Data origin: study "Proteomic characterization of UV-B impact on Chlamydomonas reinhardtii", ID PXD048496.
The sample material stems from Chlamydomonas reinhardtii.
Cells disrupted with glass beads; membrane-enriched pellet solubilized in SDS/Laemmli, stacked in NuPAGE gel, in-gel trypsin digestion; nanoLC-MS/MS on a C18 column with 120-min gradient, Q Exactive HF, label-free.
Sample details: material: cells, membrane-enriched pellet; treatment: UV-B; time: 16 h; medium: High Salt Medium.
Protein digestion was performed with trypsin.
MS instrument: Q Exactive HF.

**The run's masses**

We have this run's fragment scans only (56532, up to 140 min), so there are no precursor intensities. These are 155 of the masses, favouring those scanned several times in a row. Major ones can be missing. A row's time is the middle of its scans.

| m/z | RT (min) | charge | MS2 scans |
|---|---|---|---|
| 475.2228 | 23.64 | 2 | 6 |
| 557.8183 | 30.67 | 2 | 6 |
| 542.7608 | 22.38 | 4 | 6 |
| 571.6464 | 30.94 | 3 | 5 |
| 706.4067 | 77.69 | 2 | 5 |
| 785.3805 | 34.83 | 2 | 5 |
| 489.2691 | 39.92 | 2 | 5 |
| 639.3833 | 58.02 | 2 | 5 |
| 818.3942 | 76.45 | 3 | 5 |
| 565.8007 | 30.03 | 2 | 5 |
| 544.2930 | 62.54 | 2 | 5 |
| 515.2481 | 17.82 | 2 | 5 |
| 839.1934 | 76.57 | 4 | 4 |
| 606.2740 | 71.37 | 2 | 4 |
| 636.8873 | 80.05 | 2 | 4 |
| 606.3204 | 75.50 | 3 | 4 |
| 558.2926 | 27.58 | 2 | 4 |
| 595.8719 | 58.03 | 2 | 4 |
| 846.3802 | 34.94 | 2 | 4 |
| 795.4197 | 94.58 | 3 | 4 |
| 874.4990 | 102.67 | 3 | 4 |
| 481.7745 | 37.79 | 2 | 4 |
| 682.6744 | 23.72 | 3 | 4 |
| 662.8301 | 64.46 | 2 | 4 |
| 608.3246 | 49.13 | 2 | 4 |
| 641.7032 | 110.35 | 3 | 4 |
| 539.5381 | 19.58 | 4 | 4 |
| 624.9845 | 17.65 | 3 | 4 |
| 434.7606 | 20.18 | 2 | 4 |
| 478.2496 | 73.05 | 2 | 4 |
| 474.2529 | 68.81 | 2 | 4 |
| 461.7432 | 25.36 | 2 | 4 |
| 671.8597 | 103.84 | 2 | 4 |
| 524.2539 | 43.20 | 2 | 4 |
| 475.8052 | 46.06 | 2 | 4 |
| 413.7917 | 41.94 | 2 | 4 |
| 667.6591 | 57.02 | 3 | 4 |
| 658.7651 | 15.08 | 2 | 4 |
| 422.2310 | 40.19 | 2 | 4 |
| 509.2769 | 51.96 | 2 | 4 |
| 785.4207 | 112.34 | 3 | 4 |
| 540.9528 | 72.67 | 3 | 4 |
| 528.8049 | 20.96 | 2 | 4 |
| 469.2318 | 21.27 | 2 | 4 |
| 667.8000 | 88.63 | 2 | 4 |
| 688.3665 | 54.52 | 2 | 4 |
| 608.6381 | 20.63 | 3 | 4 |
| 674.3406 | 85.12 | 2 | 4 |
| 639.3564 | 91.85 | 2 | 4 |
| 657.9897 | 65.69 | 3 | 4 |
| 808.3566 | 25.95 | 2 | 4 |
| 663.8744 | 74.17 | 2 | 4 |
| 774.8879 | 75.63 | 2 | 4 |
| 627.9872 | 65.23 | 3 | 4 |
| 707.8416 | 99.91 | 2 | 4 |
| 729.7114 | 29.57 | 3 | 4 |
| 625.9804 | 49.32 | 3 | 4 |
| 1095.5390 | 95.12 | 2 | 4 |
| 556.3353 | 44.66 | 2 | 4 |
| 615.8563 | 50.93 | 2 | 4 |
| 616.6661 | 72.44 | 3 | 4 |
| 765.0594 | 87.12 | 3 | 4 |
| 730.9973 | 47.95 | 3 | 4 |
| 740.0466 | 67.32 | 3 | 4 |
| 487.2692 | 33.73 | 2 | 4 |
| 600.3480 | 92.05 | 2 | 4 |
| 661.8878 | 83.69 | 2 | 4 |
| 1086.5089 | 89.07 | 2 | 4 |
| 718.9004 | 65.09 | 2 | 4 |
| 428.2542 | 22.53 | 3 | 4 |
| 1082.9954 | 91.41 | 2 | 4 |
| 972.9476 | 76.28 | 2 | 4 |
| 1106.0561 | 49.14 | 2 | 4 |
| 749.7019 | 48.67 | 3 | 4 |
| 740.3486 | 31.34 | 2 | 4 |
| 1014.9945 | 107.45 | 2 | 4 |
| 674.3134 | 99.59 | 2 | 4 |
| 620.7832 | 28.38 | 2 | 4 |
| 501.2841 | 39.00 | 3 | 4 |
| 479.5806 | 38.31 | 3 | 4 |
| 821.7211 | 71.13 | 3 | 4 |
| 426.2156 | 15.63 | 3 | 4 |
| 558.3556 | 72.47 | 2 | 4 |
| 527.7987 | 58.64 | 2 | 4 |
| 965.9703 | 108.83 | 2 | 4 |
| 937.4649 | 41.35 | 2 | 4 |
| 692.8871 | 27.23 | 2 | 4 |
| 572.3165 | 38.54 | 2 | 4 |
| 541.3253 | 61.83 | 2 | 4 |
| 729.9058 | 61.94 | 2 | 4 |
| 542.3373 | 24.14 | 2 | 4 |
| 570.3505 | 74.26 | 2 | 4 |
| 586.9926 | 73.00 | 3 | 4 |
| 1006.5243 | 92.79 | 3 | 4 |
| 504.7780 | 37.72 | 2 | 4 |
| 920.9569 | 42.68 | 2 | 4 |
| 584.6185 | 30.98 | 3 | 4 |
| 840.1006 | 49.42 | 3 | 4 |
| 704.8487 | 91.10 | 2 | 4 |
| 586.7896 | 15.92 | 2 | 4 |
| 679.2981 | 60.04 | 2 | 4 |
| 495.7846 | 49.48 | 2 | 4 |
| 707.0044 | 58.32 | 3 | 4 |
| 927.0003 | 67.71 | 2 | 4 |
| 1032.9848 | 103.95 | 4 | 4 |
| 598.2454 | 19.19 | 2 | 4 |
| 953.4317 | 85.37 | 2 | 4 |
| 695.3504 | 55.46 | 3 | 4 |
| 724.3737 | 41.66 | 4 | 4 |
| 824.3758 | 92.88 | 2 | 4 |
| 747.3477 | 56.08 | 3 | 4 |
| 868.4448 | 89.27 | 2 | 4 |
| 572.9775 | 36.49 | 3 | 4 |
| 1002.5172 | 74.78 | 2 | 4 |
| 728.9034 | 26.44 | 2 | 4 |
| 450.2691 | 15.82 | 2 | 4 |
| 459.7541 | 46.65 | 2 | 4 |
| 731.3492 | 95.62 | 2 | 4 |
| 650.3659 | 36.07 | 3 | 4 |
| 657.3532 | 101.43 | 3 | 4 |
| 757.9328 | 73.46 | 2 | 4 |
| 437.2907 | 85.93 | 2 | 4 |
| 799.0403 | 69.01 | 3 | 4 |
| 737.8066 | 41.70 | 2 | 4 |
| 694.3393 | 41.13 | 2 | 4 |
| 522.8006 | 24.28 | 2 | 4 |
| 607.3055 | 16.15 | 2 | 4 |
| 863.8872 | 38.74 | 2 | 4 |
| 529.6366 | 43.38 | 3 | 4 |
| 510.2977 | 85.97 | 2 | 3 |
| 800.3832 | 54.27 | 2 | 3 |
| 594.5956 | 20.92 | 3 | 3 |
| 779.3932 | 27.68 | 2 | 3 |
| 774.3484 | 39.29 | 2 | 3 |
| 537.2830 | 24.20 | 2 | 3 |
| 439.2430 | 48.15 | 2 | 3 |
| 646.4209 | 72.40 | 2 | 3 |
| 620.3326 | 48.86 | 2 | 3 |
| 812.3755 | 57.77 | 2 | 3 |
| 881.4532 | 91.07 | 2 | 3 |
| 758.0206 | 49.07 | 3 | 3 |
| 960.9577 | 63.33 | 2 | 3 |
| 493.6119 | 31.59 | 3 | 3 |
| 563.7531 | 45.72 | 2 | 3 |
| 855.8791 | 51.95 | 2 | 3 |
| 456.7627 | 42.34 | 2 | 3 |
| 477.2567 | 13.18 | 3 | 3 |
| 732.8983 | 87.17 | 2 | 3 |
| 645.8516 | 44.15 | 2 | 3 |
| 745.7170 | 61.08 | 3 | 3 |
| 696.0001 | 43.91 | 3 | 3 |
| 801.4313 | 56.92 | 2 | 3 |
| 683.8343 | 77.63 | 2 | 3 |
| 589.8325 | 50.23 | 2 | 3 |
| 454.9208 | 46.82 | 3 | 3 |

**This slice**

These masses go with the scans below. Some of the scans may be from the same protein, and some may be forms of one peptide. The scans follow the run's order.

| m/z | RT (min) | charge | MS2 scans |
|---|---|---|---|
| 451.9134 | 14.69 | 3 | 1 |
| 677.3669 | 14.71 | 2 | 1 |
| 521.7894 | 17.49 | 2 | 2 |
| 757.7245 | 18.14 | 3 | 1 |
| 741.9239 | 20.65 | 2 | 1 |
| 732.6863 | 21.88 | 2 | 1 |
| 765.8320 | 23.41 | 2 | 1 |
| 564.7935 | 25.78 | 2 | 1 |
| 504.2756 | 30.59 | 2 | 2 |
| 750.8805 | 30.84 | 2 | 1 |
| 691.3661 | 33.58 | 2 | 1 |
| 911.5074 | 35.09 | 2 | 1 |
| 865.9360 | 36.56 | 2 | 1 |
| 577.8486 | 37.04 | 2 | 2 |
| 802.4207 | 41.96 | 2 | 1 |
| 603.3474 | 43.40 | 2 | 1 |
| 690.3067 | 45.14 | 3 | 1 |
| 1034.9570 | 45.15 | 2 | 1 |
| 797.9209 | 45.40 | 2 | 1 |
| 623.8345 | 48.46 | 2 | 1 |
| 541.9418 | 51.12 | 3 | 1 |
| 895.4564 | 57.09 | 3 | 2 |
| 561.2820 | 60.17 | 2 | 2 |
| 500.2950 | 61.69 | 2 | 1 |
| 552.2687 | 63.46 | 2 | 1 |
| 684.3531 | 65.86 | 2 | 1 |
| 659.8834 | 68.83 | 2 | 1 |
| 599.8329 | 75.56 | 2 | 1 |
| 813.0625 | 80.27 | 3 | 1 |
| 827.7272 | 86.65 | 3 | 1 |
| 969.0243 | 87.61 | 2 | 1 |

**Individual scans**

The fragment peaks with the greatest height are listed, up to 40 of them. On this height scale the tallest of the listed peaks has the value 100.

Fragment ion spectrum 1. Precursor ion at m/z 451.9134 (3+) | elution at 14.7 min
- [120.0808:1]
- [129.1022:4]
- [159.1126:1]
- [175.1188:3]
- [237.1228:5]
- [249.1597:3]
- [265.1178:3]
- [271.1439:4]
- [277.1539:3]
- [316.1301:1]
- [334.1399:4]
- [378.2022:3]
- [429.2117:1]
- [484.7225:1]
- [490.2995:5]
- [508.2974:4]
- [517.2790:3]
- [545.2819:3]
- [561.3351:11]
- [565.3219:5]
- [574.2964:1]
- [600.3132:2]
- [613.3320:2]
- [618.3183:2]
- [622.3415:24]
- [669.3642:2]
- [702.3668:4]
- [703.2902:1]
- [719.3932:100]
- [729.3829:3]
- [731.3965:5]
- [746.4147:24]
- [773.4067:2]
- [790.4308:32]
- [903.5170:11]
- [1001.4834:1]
Best hit: VSTYLAPGGPHVR (prob. 99%)
Peak annotations:
159.1126 a2+
175.1188 y1+
237.1228 internal-TY-CO
249.1597 internal-YL-CO
265.1178 internal-TY
277.1539 internal-YL
378.2022 internal-TYL
508.2974 y4+
545.2819 internal-PGGPHV
565.3219 y5+
622.3415 y6+
702.3668 y7-NH3+
719.3932 y7+
773.4067 y8-NH3+
790.4308 y8+
903.5170 y9+

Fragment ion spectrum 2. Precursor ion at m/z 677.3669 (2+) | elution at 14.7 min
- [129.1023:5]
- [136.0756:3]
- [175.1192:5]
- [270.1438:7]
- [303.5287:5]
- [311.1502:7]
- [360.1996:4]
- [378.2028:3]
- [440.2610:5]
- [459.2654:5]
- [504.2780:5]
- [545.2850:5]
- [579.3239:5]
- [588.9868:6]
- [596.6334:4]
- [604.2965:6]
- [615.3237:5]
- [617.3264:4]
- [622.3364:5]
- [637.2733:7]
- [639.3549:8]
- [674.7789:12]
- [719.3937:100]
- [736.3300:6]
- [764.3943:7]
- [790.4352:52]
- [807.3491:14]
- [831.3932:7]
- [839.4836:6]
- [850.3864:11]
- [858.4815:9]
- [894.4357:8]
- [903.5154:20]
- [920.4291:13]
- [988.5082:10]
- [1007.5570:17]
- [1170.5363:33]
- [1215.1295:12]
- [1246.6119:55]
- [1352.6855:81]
Same neutral mass as scan 1, at another charge and at about the same time. The peaks in common include scan 1's y1+, y6+, y7+, y8+ and y9+.
Best hit: VSTYLAPGGPHVR (prob. 90%)
Peak annotations:
136.0756 immonium Y
175.1192 y1+
270.1438 b3-H2O+
360.1996 y7++
378.2028 internal-TYL
545.2850 internal-PGGPHV
617.3264 b6-H2O+
622.3364 y6+
719.3937 y7+
790.4352 y8+
903.5154 y9+

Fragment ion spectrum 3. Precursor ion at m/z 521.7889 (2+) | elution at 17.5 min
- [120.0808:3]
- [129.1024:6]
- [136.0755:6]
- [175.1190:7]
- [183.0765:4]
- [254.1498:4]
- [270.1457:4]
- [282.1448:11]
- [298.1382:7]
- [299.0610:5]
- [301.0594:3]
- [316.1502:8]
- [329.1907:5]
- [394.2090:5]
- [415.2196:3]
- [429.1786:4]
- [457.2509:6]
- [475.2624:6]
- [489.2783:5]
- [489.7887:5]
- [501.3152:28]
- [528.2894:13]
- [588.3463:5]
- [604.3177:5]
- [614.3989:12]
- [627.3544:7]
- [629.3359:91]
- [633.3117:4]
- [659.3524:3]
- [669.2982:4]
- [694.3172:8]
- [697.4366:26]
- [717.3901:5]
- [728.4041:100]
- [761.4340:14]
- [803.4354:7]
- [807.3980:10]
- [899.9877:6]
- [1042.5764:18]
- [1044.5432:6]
Best hit: [Formyl]-GPVM[Oxidation]LPTKR (prob. 85%)
Peak annotations:
175.1190 y1+
183.0765 b2+
254.1498 a3+
282.1448 b3+
429.1786 b4+
489.7887 prec-CH4SO++
501.3152 y4+
614.3989 y5+
697.4366 y6-CH4SO+
761.4340 y6+
1042.5764 prec+

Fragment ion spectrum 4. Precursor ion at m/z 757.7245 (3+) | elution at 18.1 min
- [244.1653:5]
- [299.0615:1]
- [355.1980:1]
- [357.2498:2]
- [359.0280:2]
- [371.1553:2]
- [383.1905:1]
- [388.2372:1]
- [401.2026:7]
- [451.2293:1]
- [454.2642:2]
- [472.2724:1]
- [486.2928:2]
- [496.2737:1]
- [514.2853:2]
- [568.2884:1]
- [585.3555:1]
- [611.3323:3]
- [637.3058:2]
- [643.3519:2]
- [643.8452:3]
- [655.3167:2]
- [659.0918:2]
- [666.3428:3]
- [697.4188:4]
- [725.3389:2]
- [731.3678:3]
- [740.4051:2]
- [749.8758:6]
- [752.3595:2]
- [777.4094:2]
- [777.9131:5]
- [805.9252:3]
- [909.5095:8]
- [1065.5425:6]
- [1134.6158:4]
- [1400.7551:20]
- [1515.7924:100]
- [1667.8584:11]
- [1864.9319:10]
Best hit: [Formyl]-GVGELKPGENQPQPDPEKVPK (prob. 35%)
Peak annotations:
244.1653 y2+
355.1980 b7++
371.1553 b4+
697.4188 y6+
909.5095 y8+
1134.6158 y10+

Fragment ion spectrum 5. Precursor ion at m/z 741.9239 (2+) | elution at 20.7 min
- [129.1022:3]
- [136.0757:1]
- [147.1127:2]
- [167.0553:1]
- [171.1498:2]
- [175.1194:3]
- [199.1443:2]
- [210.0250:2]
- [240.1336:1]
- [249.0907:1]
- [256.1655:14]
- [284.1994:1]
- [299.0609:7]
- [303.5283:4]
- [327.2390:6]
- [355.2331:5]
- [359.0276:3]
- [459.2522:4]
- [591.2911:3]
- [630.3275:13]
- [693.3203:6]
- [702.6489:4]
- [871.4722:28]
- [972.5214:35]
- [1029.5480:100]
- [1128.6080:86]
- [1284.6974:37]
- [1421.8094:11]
Best hit: VVGVVGTGAIGQQAAR (prob. 99%)
Peak annotations:
171.1498 a2+
175.1194 y1+
199.1443 b2+
256.1655 b3+
327.2390 a4+
355.2331 b4+
630.3275 y6+
871.4722 y9+
972.5214 y10+
1029.5480 y11+
1128.6080 y12+
1284.6974 y14+

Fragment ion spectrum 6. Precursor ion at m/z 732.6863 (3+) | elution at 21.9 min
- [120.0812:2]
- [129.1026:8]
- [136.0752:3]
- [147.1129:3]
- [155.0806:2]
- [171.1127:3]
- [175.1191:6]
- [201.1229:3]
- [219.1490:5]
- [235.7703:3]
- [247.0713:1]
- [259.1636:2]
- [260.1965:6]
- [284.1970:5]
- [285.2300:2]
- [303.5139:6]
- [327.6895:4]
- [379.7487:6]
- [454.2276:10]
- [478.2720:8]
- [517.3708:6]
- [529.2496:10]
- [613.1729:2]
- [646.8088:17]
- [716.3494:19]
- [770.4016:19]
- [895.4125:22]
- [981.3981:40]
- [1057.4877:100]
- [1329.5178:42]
Best hit: none found

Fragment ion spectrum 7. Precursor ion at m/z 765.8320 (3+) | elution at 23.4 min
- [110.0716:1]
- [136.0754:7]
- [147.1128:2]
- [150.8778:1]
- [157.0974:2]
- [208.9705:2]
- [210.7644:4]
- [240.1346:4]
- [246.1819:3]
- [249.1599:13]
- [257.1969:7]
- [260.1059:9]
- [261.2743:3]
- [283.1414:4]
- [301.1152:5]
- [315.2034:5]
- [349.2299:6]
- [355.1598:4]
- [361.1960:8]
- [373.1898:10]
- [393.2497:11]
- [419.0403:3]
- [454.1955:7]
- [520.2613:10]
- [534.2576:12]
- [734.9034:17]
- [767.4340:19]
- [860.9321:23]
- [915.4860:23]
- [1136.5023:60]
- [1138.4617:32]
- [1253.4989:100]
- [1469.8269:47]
Best hit: no peptide assigned

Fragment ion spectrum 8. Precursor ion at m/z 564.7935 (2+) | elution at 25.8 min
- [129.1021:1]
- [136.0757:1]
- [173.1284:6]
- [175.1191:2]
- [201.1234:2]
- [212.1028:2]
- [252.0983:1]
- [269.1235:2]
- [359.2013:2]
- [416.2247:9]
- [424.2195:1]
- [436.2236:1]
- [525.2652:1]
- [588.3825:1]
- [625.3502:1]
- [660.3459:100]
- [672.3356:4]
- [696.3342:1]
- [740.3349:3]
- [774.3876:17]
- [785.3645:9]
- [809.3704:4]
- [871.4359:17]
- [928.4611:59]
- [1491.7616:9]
Best hit: SLGPNPFGPSR (prob. 99%)
Peak annotations:
173.1284 a2+
175.1191 y1+
201.1234 b2+
212.1028 internal-PN
269.1235 internal-GPN
359.2013 y3+
416.2247 y4+
436.2236 y8++
660.3459 y6+
696.3342 b7-NH3+
774.3876 y7+
871.4359 y8+
928.4611 y9+

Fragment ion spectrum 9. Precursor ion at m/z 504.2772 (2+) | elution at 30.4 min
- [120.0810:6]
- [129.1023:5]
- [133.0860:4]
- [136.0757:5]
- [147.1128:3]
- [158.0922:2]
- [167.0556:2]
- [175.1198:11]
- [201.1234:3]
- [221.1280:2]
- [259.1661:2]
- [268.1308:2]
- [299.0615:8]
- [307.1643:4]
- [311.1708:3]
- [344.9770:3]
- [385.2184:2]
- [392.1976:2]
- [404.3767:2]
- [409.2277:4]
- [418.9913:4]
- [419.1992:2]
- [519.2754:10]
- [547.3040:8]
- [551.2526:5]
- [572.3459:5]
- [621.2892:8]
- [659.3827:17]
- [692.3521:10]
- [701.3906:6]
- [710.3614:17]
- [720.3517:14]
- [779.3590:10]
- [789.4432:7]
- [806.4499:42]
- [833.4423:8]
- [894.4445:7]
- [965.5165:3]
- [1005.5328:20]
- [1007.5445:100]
Best hit: [Formyl]-RIYC[Carbamidomethyl]VLR (prob. 70%)
Peak annotations:
136.0757 immonium Y
158.0922 y1-NH3+
175.1198 y1+
547.3040 y4+
621.2892 b4+
710.3614 y5+
720.3517 b5+
833.4423 b6+
1007.5445 prec+

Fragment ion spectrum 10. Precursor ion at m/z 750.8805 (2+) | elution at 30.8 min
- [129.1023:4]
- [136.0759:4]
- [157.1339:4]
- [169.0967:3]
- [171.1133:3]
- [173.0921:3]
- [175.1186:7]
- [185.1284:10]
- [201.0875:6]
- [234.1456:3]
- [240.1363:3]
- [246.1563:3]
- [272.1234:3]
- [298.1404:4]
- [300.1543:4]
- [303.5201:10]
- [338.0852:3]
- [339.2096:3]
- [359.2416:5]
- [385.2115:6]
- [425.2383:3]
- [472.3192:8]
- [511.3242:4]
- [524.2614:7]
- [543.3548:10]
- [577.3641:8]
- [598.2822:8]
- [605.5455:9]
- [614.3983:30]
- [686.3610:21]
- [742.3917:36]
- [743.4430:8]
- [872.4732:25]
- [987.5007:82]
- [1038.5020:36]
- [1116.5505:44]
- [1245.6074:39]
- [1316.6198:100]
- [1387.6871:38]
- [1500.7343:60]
Best hit: IAAEEDEEAAILAR (prob. 99%)
Peak annotations:
157.1339 a2+
173.0921 internal-AE-CO
175.1186 y1+
185.1284 b2+
201.0875 internal-AE
246.1563 y2+
272.1234 internal-AAE
359.2416 y3+
385.2115 b4+
472.3192 y4+
543.3548 y5+
614.3983 y6+
743.4430 y7+
872.4732 y8+
987.5007 y9+
1116.5505 y10+
1245.6074 y11+
1316.6198 y12+
1387.6871 y13+

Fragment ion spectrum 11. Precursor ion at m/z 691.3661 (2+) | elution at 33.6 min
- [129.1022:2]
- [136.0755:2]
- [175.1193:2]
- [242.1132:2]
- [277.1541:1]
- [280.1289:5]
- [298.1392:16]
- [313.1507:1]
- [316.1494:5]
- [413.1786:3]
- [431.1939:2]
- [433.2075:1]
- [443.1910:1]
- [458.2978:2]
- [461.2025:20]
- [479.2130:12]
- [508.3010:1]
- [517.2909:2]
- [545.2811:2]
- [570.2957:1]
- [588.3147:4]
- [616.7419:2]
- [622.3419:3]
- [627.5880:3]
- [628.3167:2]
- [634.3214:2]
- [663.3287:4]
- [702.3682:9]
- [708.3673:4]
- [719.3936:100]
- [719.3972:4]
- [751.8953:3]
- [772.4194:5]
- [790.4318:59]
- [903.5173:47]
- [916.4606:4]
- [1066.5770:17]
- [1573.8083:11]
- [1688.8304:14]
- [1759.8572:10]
Against scan 2, the neutral mass is about 28.00 Da heavier. The peaks in common include that scan's y1+, y6+, y7+, y8+ and y9+.
Best hit: [Formyl]-VSTYLAPGGPHVR (prob. 90%)
Peak annotations:
136.0755 immonium Y
175.1193 y1+
277.1541 internal-YL
298.1392 b3-H2O+
316.1494 b3+
461.2025 b4-H2O+
479.2130 b4+
508.3010 y4+
545.2811 internal-PGGPHV
622.3419 y6+
663.3287 b6+
702.3682 y7-NH3+
719.3936 y7+
790.4318 y8+
903.5173 y9+
1066.5770 y10+

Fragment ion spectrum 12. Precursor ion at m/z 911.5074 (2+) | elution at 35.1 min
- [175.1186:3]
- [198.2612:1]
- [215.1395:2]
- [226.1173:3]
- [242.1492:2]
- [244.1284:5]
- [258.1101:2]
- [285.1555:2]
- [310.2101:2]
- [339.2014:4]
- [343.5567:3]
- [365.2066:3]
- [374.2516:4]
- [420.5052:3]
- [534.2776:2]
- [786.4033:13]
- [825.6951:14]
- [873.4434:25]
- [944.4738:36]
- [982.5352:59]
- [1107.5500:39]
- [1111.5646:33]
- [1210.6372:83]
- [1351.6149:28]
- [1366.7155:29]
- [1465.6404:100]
Best hit: LTLQGVVEPVPEADKAR (prob. 99%)
Peak annotations:
175.1186 y1+
215.1395 b2+
242.1492 internal-LQ
244.1284 internal-DK
285.1555 internal-QGV
310.2101 b3-H2O+
374.2516 y3+
786.4033 y7+
982.5352 y9+
1111.5646 y10+
1210.6372 y11+
1366.7155 y13+

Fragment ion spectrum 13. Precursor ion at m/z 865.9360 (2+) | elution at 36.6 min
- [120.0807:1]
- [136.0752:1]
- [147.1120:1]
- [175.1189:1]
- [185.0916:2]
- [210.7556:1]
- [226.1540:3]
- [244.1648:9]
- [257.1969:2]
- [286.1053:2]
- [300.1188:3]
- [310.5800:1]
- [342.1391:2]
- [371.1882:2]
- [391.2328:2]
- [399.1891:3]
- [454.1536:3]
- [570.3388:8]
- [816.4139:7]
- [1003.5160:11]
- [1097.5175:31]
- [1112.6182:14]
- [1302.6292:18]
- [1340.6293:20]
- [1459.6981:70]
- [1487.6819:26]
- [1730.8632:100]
Best hit: [Formyl]-GVDVATTRPGDGVSFPK (prob. 35%)
Peak annotations:
120.0807 immonium F
147.1120 y1+
185.0916 b2+
226.1540 y2-H2O+
244.1648 y2+
300.1188 b3+
371.1882 a4+
391.2328 y3+
399.1891 b4+
1097.5175 b11+
1340.6293 b14+
1730.8632 prec+

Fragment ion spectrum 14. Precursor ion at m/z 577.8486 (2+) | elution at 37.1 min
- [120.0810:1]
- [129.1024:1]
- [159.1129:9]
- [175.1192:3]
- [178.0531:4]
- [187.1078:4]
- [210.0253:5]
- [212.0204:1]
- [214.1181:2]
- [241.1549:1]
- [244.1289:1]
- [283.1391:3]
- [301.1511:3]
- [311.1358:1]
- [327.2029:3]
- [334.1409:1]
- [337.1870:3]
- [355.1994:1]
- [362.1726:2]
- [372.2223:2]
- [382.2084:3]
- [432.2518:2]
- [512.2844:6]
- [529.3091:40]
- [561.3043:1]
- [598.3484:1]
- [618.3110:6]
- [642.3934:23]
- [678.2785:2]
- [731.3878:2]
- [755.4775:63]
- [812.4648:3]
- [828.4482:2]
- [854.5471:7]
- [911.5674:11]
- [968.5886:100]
Best hit: SVGGVLLPASVR (prob. 99%)
Peak annotations:
159.1129 a2+
175.1192 y1+
187.1078 b2+
214.1181 internal-VGG
244.1289 b3+
283.1391 b4-H2O+
301.1511 b4+
327.2029 internal-GGVL
355.1994 internal-PASV
382.2084 b5-H2O+
432.2518 y4+
512.2844 y5-NH3+
529.3091 y5+
642.3934 y6+
755.4775 y7+
854.5471 y8+
911.5674 y9+
968.5886 y10+

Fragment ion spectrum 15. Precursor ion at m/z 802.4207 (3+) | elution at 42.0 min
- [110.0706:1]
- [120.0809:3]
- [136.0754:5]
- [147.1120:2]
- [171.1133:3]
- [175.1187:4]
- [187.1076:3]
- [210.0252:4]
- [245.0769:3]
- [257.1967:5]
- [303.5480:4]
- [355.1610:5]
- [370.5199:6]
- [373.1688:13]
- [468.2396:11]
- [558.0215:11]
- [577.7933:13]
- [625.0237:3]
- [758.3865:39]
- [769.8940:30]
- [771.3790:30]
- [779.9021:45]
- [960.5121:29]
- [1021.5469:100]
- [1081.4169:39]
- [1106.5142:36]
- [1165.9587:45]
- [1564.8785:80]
Best hit: VSEGLARPGEVRSAMPSQLHQR (prob. 90%)
Peak annotations:
110.0706 immonium H
175.1187 y1+
187.1076 b2+
355.1610 b4-H2O+
373.1688 b4+
468.2396 b5-H2O+
577.7933 y10++
769.8940 y13++
960.5121 y17++

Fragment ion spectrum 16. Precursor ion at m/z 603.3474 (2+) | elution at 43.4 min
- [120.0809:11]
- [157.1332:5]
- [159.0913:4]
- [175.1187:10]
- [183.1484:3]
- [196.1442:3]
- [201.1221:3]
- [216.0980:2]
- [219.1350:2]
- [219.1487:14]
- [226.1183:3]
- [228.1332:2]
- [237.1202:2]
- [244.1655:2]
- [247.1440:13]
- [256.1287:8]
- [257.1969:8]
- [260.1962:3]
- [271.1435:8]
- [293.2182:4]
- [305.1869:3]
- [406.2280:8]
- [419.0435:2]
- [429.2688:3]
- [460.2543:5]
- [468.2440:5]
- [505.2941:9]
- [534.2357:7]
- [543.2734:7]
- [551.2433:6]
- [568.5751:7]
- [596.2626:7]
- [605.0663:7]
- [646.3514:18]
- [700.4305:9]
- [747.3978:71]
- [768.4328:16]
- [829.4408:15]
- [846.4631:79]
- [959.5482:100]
Best hit: FVLVTSVGVER (prob. 99%)
Peak annotations:
120.0809 immonium F
175.1187 y1+
201.1221 internal-VT
219.1487 a2+
247.1440 b2+
460.2543 y4+
646.3514 y6+
747.3978 y7+
829.4408 y8-NH3+
846.4631 y8+
959.5482 y9+

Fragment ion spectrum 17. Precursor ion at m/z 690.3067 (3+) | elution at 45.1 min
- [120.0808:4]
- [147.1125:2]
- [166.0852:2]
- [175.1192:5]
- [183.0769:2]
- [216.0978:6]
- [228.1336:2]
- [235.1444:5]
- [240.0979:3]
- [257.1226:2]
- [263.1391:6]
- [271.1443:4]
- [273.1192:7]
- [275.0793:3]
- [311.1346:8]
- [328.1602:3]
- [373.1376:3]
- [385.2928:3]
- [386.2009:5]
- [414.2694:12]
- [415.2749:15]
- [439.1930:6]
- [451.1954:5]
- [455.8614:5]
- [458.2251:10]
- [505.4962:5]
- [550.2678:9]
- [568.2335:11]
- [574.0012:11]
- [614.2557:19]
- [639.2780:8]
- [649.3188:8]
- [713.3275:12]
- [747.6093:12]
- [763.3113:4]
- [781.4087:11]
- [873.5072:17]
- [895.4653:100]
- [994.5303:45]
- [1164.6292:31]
Best hit: [Gln->pyro-Glu]-QAQQEAEAAFGNGAVYM[Oxidation]ER (prob. 99%)
Peak annotations:
120.0808 immonium F
175.1192 y1+
183.0769 b2+
311.1346 b3+
439.1930 b4+
451.1954 y3+
568.2335 b5+
614.2557 y4+
639.2780 b6+
713.3275 y5+
Probably mixed in: NTGLVNSLTAYAR (2+), giving b2+ 216.0978, b3+ 273.1192, b4+ 386.2009, y8+ 895.4653, y9+ 994.5303, y11+ 1164.6292

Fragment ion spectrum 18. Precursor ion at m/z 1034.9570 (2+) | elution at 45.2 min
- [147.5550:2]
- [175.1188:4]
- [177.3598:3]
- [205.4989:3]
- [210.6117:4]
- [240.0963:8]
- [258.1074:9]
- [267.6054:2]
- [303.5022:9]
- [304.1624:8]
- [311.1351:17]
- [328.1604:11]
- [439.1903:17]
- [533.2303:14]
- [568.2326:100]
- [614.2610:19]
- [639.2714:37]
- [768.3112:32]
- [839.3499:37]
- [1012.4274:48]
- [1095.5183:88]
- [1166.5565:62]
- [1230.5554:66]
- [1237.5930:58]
Same neutral mass as scan 17, in a different charge state and at about the same time. Shared peaks include that scan's b3+, b4+, b5+, b6+, y1+ and y4+.
Best hit: [Gln->pyro-Glu]-QAQQEAEAAFGNGAVYM[Oxidation]ER (prob. 99%)
Peak annotations:
175.1188 y1+
240.0963 internal-QE-H2O
258.1074 internal-QE
304.1624 y2+
311.1351 b3+
328.1604 internal-AQQ
439.1903 b4+
568.2326 b5+
614.2610 y4+
639.2714 b6+
768.3112 b7+
839.3499 b8+
1095.5183 y10-CH4SO+
1166.5565 y11-CH4SO+
1230.5554 y11+
1237.5930 y12-CH4SO+

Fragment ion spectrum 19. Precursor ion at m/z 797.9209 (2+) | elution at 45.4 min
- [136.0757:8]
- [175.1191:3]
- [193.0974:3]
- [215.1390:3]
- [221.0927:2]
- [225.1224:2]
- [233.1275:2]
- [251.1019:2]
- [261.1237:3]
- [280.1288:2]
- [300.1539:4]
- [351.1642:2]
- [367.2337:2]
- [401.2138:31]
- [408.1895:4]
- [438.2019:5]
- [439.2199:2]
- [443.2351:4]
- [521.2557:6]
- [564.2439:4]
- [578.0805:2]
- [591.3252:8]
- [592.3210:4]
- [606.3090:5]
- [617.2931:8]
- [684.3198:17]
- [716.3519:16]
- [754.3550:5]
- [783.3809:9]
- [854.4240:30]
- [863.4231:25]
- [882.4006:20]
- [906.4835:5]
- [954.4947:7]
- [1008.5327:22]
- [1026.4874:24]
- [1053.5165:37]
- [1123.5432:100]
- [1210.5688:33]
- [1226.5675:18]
Best hit: ELGLQTVAVYSTADK (prob. 90%)
Peak annotations:
136.0757 immonium Y
215.1390 a2+
225.1224 b2-H2O+
300.1539 b3+
521.2557 y5+
684.3198 y6+
783.3809 y7+
854.4240 y8+
Probably mixed in: GYYSPYFVTDPER (2+), giving y1+ 175.1191, b2+ 221.0927, y3+ 401.2138, y6+ 716.3519, y7+ 863.4231, y8+ 1026.4874, y9+ 1123.5432, y10+ 1210.5688

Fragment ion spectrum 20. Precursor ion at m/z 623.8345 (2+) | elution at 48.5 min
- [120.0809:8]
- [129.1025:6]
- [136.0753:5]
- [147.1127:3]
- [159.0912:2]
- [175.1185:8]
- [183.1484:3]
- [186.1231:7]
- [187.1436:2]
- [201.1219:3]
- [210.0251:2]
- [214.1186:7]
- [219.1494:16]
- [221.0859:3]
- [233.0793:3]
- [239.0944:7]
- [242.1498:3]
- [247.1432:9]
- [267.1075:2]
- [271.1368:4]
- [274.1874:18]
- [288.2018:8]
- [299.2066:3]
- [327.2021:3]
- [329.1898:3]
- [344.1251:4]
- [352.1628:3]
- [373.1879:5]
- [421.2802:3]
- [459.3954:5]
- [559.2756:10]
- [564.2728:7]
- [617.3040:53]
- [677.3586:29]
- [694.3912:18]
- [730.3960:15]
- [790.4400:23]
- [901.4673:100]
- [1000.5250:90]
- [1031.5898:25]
Best hit: VFVGNLPMDVR (prob. 99%)
Peak annotations:
120.0809 immonium F
175.1185 y1+
219.1494 a2+
247.1432 b2+
274.1874 y2+
344.1251 internal-PMD
617.3040 y5+
730.3960 y6+
901.4673 y8+
1000.5250 y9+

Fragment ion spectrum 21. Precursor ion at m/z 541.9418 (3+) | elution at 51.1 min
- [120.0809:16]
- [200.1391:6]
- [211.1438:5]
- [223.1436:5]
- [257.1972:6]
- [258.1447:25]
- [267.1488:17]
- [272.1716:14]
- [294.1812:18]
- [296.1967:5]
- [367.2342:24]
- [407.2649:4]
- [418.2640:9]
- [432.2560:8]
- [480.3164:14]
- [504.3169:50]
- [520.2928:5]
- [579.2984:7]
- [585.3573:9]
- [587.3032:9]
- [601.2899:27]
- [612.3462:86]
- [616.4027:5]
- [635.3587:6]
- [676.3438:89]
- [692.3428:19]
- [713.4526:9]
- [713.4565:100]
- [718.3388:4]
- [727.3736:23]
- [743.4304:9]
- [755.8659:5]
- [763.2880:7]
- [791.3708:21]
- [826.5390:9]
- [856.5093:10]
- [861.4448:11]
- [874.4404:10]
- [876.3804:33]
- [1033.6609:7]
Best hit: LC[Carbamidomethyl]TKEEDLMPLFK (prob. 99%)
Peak annotations:
120.0809 immonium F
294.1812 y2+
407.2649 y3+
504.3169 y4+
635.3587 y5+
755.8659 y12++
876.3804 b7+

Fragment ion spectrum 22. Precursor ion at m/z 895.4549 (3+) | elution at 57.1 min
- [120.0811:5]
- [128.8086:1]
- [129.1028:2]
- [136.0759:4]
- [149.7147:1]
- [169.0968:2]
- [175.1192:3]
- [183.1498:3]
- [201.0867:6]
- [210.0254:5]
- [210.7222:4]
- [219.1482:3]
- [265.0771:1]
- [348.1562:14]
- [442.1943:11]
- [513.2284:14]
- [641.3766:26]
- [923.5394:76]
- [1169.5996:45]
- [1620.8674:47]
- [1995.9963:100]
Best hit: AEFVEIC[Carbamidomethyl]TDHGLEFIGPKPQQIR (prob. 90%)
Peak annotations:
120.0811 immonium F
175.1192 y1+
201.0867 b2+
348.1562 b3+
641.3766 y5+
923.5394 y8+
1995.9963 y17+

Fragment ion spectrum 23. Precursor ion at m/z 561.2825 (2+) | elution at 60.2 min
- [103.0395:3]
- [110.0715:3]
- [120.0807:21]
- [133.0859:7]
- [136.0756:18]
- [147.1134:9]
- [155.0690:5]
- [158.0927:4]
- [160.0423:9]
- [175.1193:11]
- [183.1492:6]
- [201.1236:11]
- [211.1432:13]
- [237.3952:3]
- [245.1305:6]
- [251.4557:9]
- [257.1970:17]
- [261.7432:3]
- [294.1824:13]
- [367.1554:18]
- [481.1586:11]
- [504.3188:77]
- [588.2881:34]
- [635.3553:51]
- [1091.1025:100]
Compared with scan 21, the neutral mass is about 502.25 Da lighter. The peaks in common include that scan's y2+, y4+ and y5+.
Best hit: EEDLMPLFK (prob. 75%)
Peak annotations:
120.0807 immonium F
147.1134 y1+
294.1824 y2+
504.3188 y4+
635.3553 y5+

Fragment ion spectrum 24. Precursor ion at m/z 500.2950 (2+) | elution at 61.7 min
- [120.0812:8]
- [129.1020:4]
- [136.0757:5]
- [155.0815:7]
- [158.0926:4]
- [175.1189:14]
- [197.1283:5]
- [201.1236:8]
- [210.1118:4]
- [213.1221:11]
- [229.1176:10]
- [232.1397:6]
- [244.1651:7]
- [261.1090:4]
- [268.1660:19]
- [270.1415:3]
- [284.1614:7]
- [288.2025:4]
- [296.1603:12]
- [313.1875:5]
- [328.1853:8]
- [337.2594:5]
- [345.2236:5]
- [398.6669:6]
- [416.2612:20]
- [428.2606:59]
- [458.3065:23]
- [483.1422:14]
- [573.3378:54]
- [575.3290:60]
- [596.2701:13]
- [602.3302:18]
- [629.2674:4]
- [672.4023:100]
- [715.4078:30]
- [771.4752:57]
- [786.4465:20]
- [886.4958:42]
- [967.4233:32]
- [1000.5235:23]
Best hit: LDVVDLIGR (prob. 99%)
Peak annotations:
158.0926 y1-NH3+
175.1189 y1+
201.1236 a2+
229.1176 b2+
232.1397 y2+
328.1853 b3+
345.2236 y3+
458.3065 y4+
573.3378 y5+
672.4023 y6+
771.4752 y7+
886.4958 y8+

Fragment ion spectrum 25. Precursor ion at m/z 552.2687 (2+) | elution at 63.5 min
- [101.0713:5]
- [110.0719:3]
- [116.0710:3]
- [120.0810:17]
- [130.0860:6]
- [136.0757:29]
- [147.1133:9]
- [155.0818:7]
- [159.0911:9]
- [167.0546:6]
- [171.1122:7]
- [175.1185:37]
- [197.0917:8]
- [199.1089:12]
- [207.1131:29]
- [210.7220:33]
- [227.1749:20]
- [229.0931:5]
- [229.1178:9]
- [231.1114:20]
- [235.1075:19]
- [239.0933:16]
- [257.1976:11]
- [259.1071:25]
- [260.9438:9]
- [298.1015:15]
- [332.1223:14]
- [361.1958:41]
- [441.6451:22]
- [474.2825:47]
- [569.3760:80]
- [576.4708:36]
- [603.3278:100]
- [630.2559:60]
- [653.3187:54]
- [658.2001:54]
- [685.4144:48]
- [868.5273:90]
Best hit: [Gln->pyro-Glu]-QFGGQELWR (prob. 98%)
Peak annotations:
101.0713 immonium Q
120.0810 immonium F
159.0911 immonium W
175.1185 y1+
231.1114 a2+
259.1071 b2+
361.1958 y2+
474.2825 y3+
603.3278 y4+
630.2559 b6+

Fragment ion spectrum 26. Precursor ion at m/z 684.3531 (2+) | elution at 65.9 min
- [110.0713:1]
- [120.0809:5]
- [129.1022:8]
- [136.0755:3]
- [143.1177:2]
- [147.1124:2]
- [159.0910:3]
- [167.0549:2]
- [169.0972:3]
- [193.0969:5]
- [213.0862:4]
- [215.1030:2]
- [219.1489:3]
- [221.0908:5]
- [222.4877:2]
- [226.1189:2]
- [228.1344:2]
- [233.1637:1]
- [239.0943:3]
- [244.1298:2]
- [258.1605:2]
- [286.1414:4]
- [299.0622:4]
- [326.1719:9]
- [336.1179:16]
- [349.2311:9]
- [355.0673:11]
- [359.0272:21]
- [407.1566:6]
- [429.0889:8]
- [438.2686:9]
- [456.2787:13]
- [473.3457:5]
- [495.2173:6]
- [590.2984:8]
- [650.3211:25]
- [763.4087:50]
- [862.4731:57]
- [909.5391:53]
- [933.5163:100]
Best hit: GYDVAVLFVNDR (prob. 99%)
Peak annotations:
120.0809 immonium F
136.0755 immonium Y
193.0969 a2+
215.1030 internal-DV
221.0908 b2+
336.1179 b3+
650.3211 y5+
763.4087 y6+
862.4731 y7+
933.5163 y8+

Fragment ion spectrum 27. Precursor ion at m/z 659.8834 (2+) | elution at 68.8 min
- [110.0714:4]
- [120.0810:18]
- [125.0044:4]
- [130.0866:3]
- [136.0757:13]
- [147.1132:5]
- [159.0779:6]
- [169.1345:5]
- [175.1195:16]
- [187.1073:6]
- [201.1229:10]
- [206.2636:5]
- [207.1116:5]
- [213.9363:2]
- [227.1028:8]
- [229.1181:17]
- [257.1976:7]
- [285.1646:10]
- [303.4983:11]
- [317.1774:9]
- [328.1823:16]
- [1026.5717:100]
Best hit: no peptide assigned

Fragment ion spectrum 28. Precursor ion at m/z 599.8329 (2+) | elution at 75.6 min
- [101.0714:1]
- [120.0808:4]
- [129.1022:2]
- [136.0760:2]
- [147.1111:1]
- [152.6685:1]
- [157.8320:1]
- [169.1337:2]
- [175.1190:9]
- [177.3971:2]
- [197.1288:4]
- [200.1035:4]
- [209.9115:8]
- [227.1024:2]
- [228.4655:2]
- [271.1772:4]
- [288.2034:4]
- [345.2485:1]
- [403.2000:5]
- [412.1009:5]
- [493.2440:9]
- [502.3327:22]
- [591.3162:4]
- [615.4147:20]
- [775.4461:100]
Best hit: [Gln->pyro-Glu]-QIAQC[Carbamidomethyl]LTLLR (prob. 99%)
Peak annotations:
101.0714 immonium Q
175.1190 y1+
197.1288 a2+
200.1035 internal-AQ
271.1772 y2-NH3+
288.2034 y2+
502.3327 y4+
591.3162 prec-NH3++
615.4147 y5+
775.4461 y6+

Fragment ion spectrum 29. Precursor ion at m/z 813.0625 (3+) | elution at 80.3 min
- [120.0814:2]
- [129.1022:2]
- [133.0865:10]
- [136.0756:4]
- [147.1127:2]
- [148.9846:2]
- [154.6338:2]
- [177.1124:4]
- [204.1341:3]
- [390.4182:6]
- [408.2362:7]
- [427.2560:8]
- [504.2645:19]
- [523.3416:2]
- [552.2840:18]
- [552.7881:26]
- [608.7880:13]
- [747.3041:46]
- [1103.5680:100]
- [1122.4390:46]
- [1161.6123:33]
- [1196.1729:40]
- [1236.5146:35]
Best hit: MDSHLYPDYLVPPNYDSLLGK (prob. 90%)
Peak annotations:
129.1022 y1-H2O+
136.0756 immonium Y
147.1127 y1+
204.1341 y2+
552.2840 y10++
747.3041 b6+
1103.5680 y10+
1122.4390 b9+

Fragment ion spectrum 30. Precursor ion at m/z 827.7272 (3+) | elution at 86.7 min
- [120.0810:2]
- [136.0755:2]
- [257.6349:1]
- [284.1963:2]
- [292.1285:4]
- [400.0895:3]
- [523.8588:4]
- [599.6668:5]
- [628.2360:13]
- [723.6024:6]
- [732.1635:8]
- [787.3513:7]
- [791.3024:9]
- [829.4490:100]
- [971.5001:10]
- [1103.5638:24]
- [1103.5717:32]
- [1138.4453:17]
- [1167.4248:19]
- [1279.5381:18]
Best hit: [Formyl]-M[Oxidation]DSHLYPDYLVPPNYDSLLGK (prob. 35%)
Peak annotations:
136.0755 immonium Y
284.1963 internal-LLG
628.2360 b5+
791.3024 b6+
1103.5717 y10+
1279.5381 b10+

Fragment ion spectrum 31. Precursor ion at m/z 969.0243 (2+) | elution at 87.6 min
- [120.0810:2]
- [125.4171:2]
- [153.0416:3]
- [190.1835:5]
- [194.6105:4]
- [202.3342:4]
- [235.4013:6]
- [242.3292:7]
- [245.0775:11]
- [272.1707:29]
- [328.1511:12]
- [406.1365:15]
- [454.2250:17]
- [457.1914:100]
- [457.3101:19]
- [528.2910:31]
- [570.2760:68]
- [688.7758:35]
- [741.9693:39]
Best hit: [Formyl]-ALDELVITGVPTTAPFHK (prob. 40%)
Peak annotations:
120.0810 immonium F
245.0775 internal-DE
328.1511 b3+
457.1914 b4+
528.2910 y4+
570.2760 b5+

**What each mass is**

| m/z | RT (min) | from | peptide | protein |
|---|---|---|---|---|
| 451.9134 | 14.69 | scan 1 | VSTYLAPGGPHVR | Biotin carboxylase (A0A2K3DGE7) |
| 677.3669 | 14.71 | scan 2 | VSTYLAPGGPHVR | Biotin carboxylase (A0A2K3DGE7) |
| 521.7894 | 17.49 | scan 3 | [Formyl]-GPVM[Oxidation]LPTKR | Small ribosomal subunit protein uS10 domain-containing protein (A8IWQ1) |
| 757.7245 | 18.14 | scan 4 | [Formyl]-GVGELKPGENQPQPDPEKVPK (only a guess) | Uncharacterized protein (A8HXM1), if the peptide is right |
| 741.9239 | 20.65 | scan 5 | VVGVVGTGAIGQQAAR | Putative D-lactate dehydrogenase (B0LUZ5) |
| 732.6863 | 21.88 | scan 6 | no label | - |
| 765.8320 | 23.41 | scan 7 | no label | - |
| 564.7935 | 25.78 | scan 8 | SLGPNPFGPSR | RRM domain-containing protein (A8HQ72) |
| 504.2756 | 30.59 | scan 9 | [Formyl]-RIYC[Carbamidomethyl]VLR (uncertain) | Small ribosomal subunit protein uS10 domain-containing protein (A8IWQ1), if the peptide is right |
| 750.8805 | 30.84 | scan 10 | IAAEEDEEAAILAR | U3 small nucleolar RNA-associated protein 13 C-terminal domain-containing protein (A0A2K3DKU8) |
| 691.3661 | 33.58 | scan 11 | [Formyl]-VSTYLAPGGPHVR | Biotin carboxylase (A0A2K3DGE7) |
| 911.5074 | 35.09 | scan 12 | LTLQGVVEPVPEADKAR | DUF2470 domain-containing protein (A8I247) |
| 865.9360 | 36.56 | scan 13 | [Formyl]-GVDVATTRPGDGVSFPK (only a guess) | peptidylprolyl isomerase (A8HUK0), if the peptide is right |
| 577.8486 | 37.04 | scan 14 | SVGGVLLPASVR | 20 kDa chaperonin, chloroplastic (A0A2K3DG79) |
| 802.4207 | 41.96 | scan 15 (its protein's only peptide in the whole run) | VSEGLARPGEVRSAMPSQLHQR | Uncharacterized protein (A0A2K3D4K1) (rests on one peptide) |
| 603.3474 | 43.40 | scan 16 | FVLVTSVGVER | NAD(P)-binding domain-containing protein (A0A2K3DXT0) |
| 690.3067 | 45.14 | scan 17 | [Gln->pyro-Glu]-QAQQEAEAAFGNGAVYM[Oxidation]ER | Biotin carboxylase (A0A2K3DGE7) |
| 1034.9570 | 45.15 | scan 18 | [Gln->pyro-Glu]-QAQQEAEAAFGNGAVYM[Oxidation]ER | Biotin carboxylase (A0A2K3DGE7) |
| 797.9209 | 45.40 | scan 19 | ELGLQTVAVYSTADK | Biotin carboxylase (A0A2K3DGE7) |
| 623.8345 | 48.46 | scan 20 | VFVGNLPMDVR | RRM domain-containing protein (A8HQ72) |
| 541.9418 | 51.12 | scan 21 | LC[Carbamidomethyl]TKEEDLMPLFK | Biotin carboxylase (A0A2K3DGE7) |
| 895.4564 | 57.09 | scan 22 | AEFVEIC[Carbamidomethyl]TDHGLEFIGPKPQQIR | Biotin carboxylase (A0A2K3DGE7) |
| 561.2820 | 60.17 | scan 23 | EEDLMPLFK (uncertain) | Biotin carboxylase (A0A2K3DGE7), if the peptide is right |
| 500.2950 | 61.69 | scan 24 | LDVVDLIGR | AAA+ ATPase domain-containing protein (A0A2K3DZD9) |
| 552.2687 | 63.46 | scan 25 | [Gln->pyro-Glu]-QFGGQELWR | NADP-dependent oxidoreductase domain-containing protein (A0A2K3D3Y6) |
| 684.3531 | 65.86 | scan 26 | GYDVAVLFVNDR | Putative D-lactate dehydrogenase (B0LUZ5) |
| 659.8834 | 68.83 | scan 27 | no label | - |
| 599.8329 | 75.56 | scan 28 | [Gln->pyro-Glu]-QIAQC[Carbamidomethyl]LTLLR | Uncharacterized protein (A8HXM1) |
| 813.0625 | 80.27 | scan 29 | MDSHLYPDYLVPPNYDSLLGK | Biotin carboxylase (A0A2K3DGE7) |
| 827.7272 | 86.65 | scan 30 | [Formyl]-M[Oxidation]DSHLYPDYLVPPNYDSLLGK (only a guess) | Biotin carboxylase (A0A2K3DGE7), if the peptide is right |
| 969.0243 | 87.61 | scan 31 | [Formyl]-ALDELVITGVPTTAPFHK (only a guess) | Biotin carboxylase (A0A2K3DGE7), if the peptide is right |

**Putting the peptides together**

- Scans 1, 2, 11, 17, 18, 19, 21, 22 and 29: 6 peptides of Biotin carboxylase (CHLRE_08g359350v5, A0A2K3DGE7). These scans cover residues 65-79, 131-153, 212-243 and 396-429 of its 515 residues. Scans 23, 30 and 31 may belong here too.
- Scans 5 and 26: 2 peptides of Putative D-lactate dehydrogenase (CHLRE_07g324550v5, B0LUZ5). These scans cover residues 121-132 and 223-238 of its 421 residues.
- Scans 8 and 20: 2 peptides of RRM domain-containing protein (CHLRE_01g026450v5, A8HQ72). These scans cover residues 6-16 and 155-165 of its 338 residues.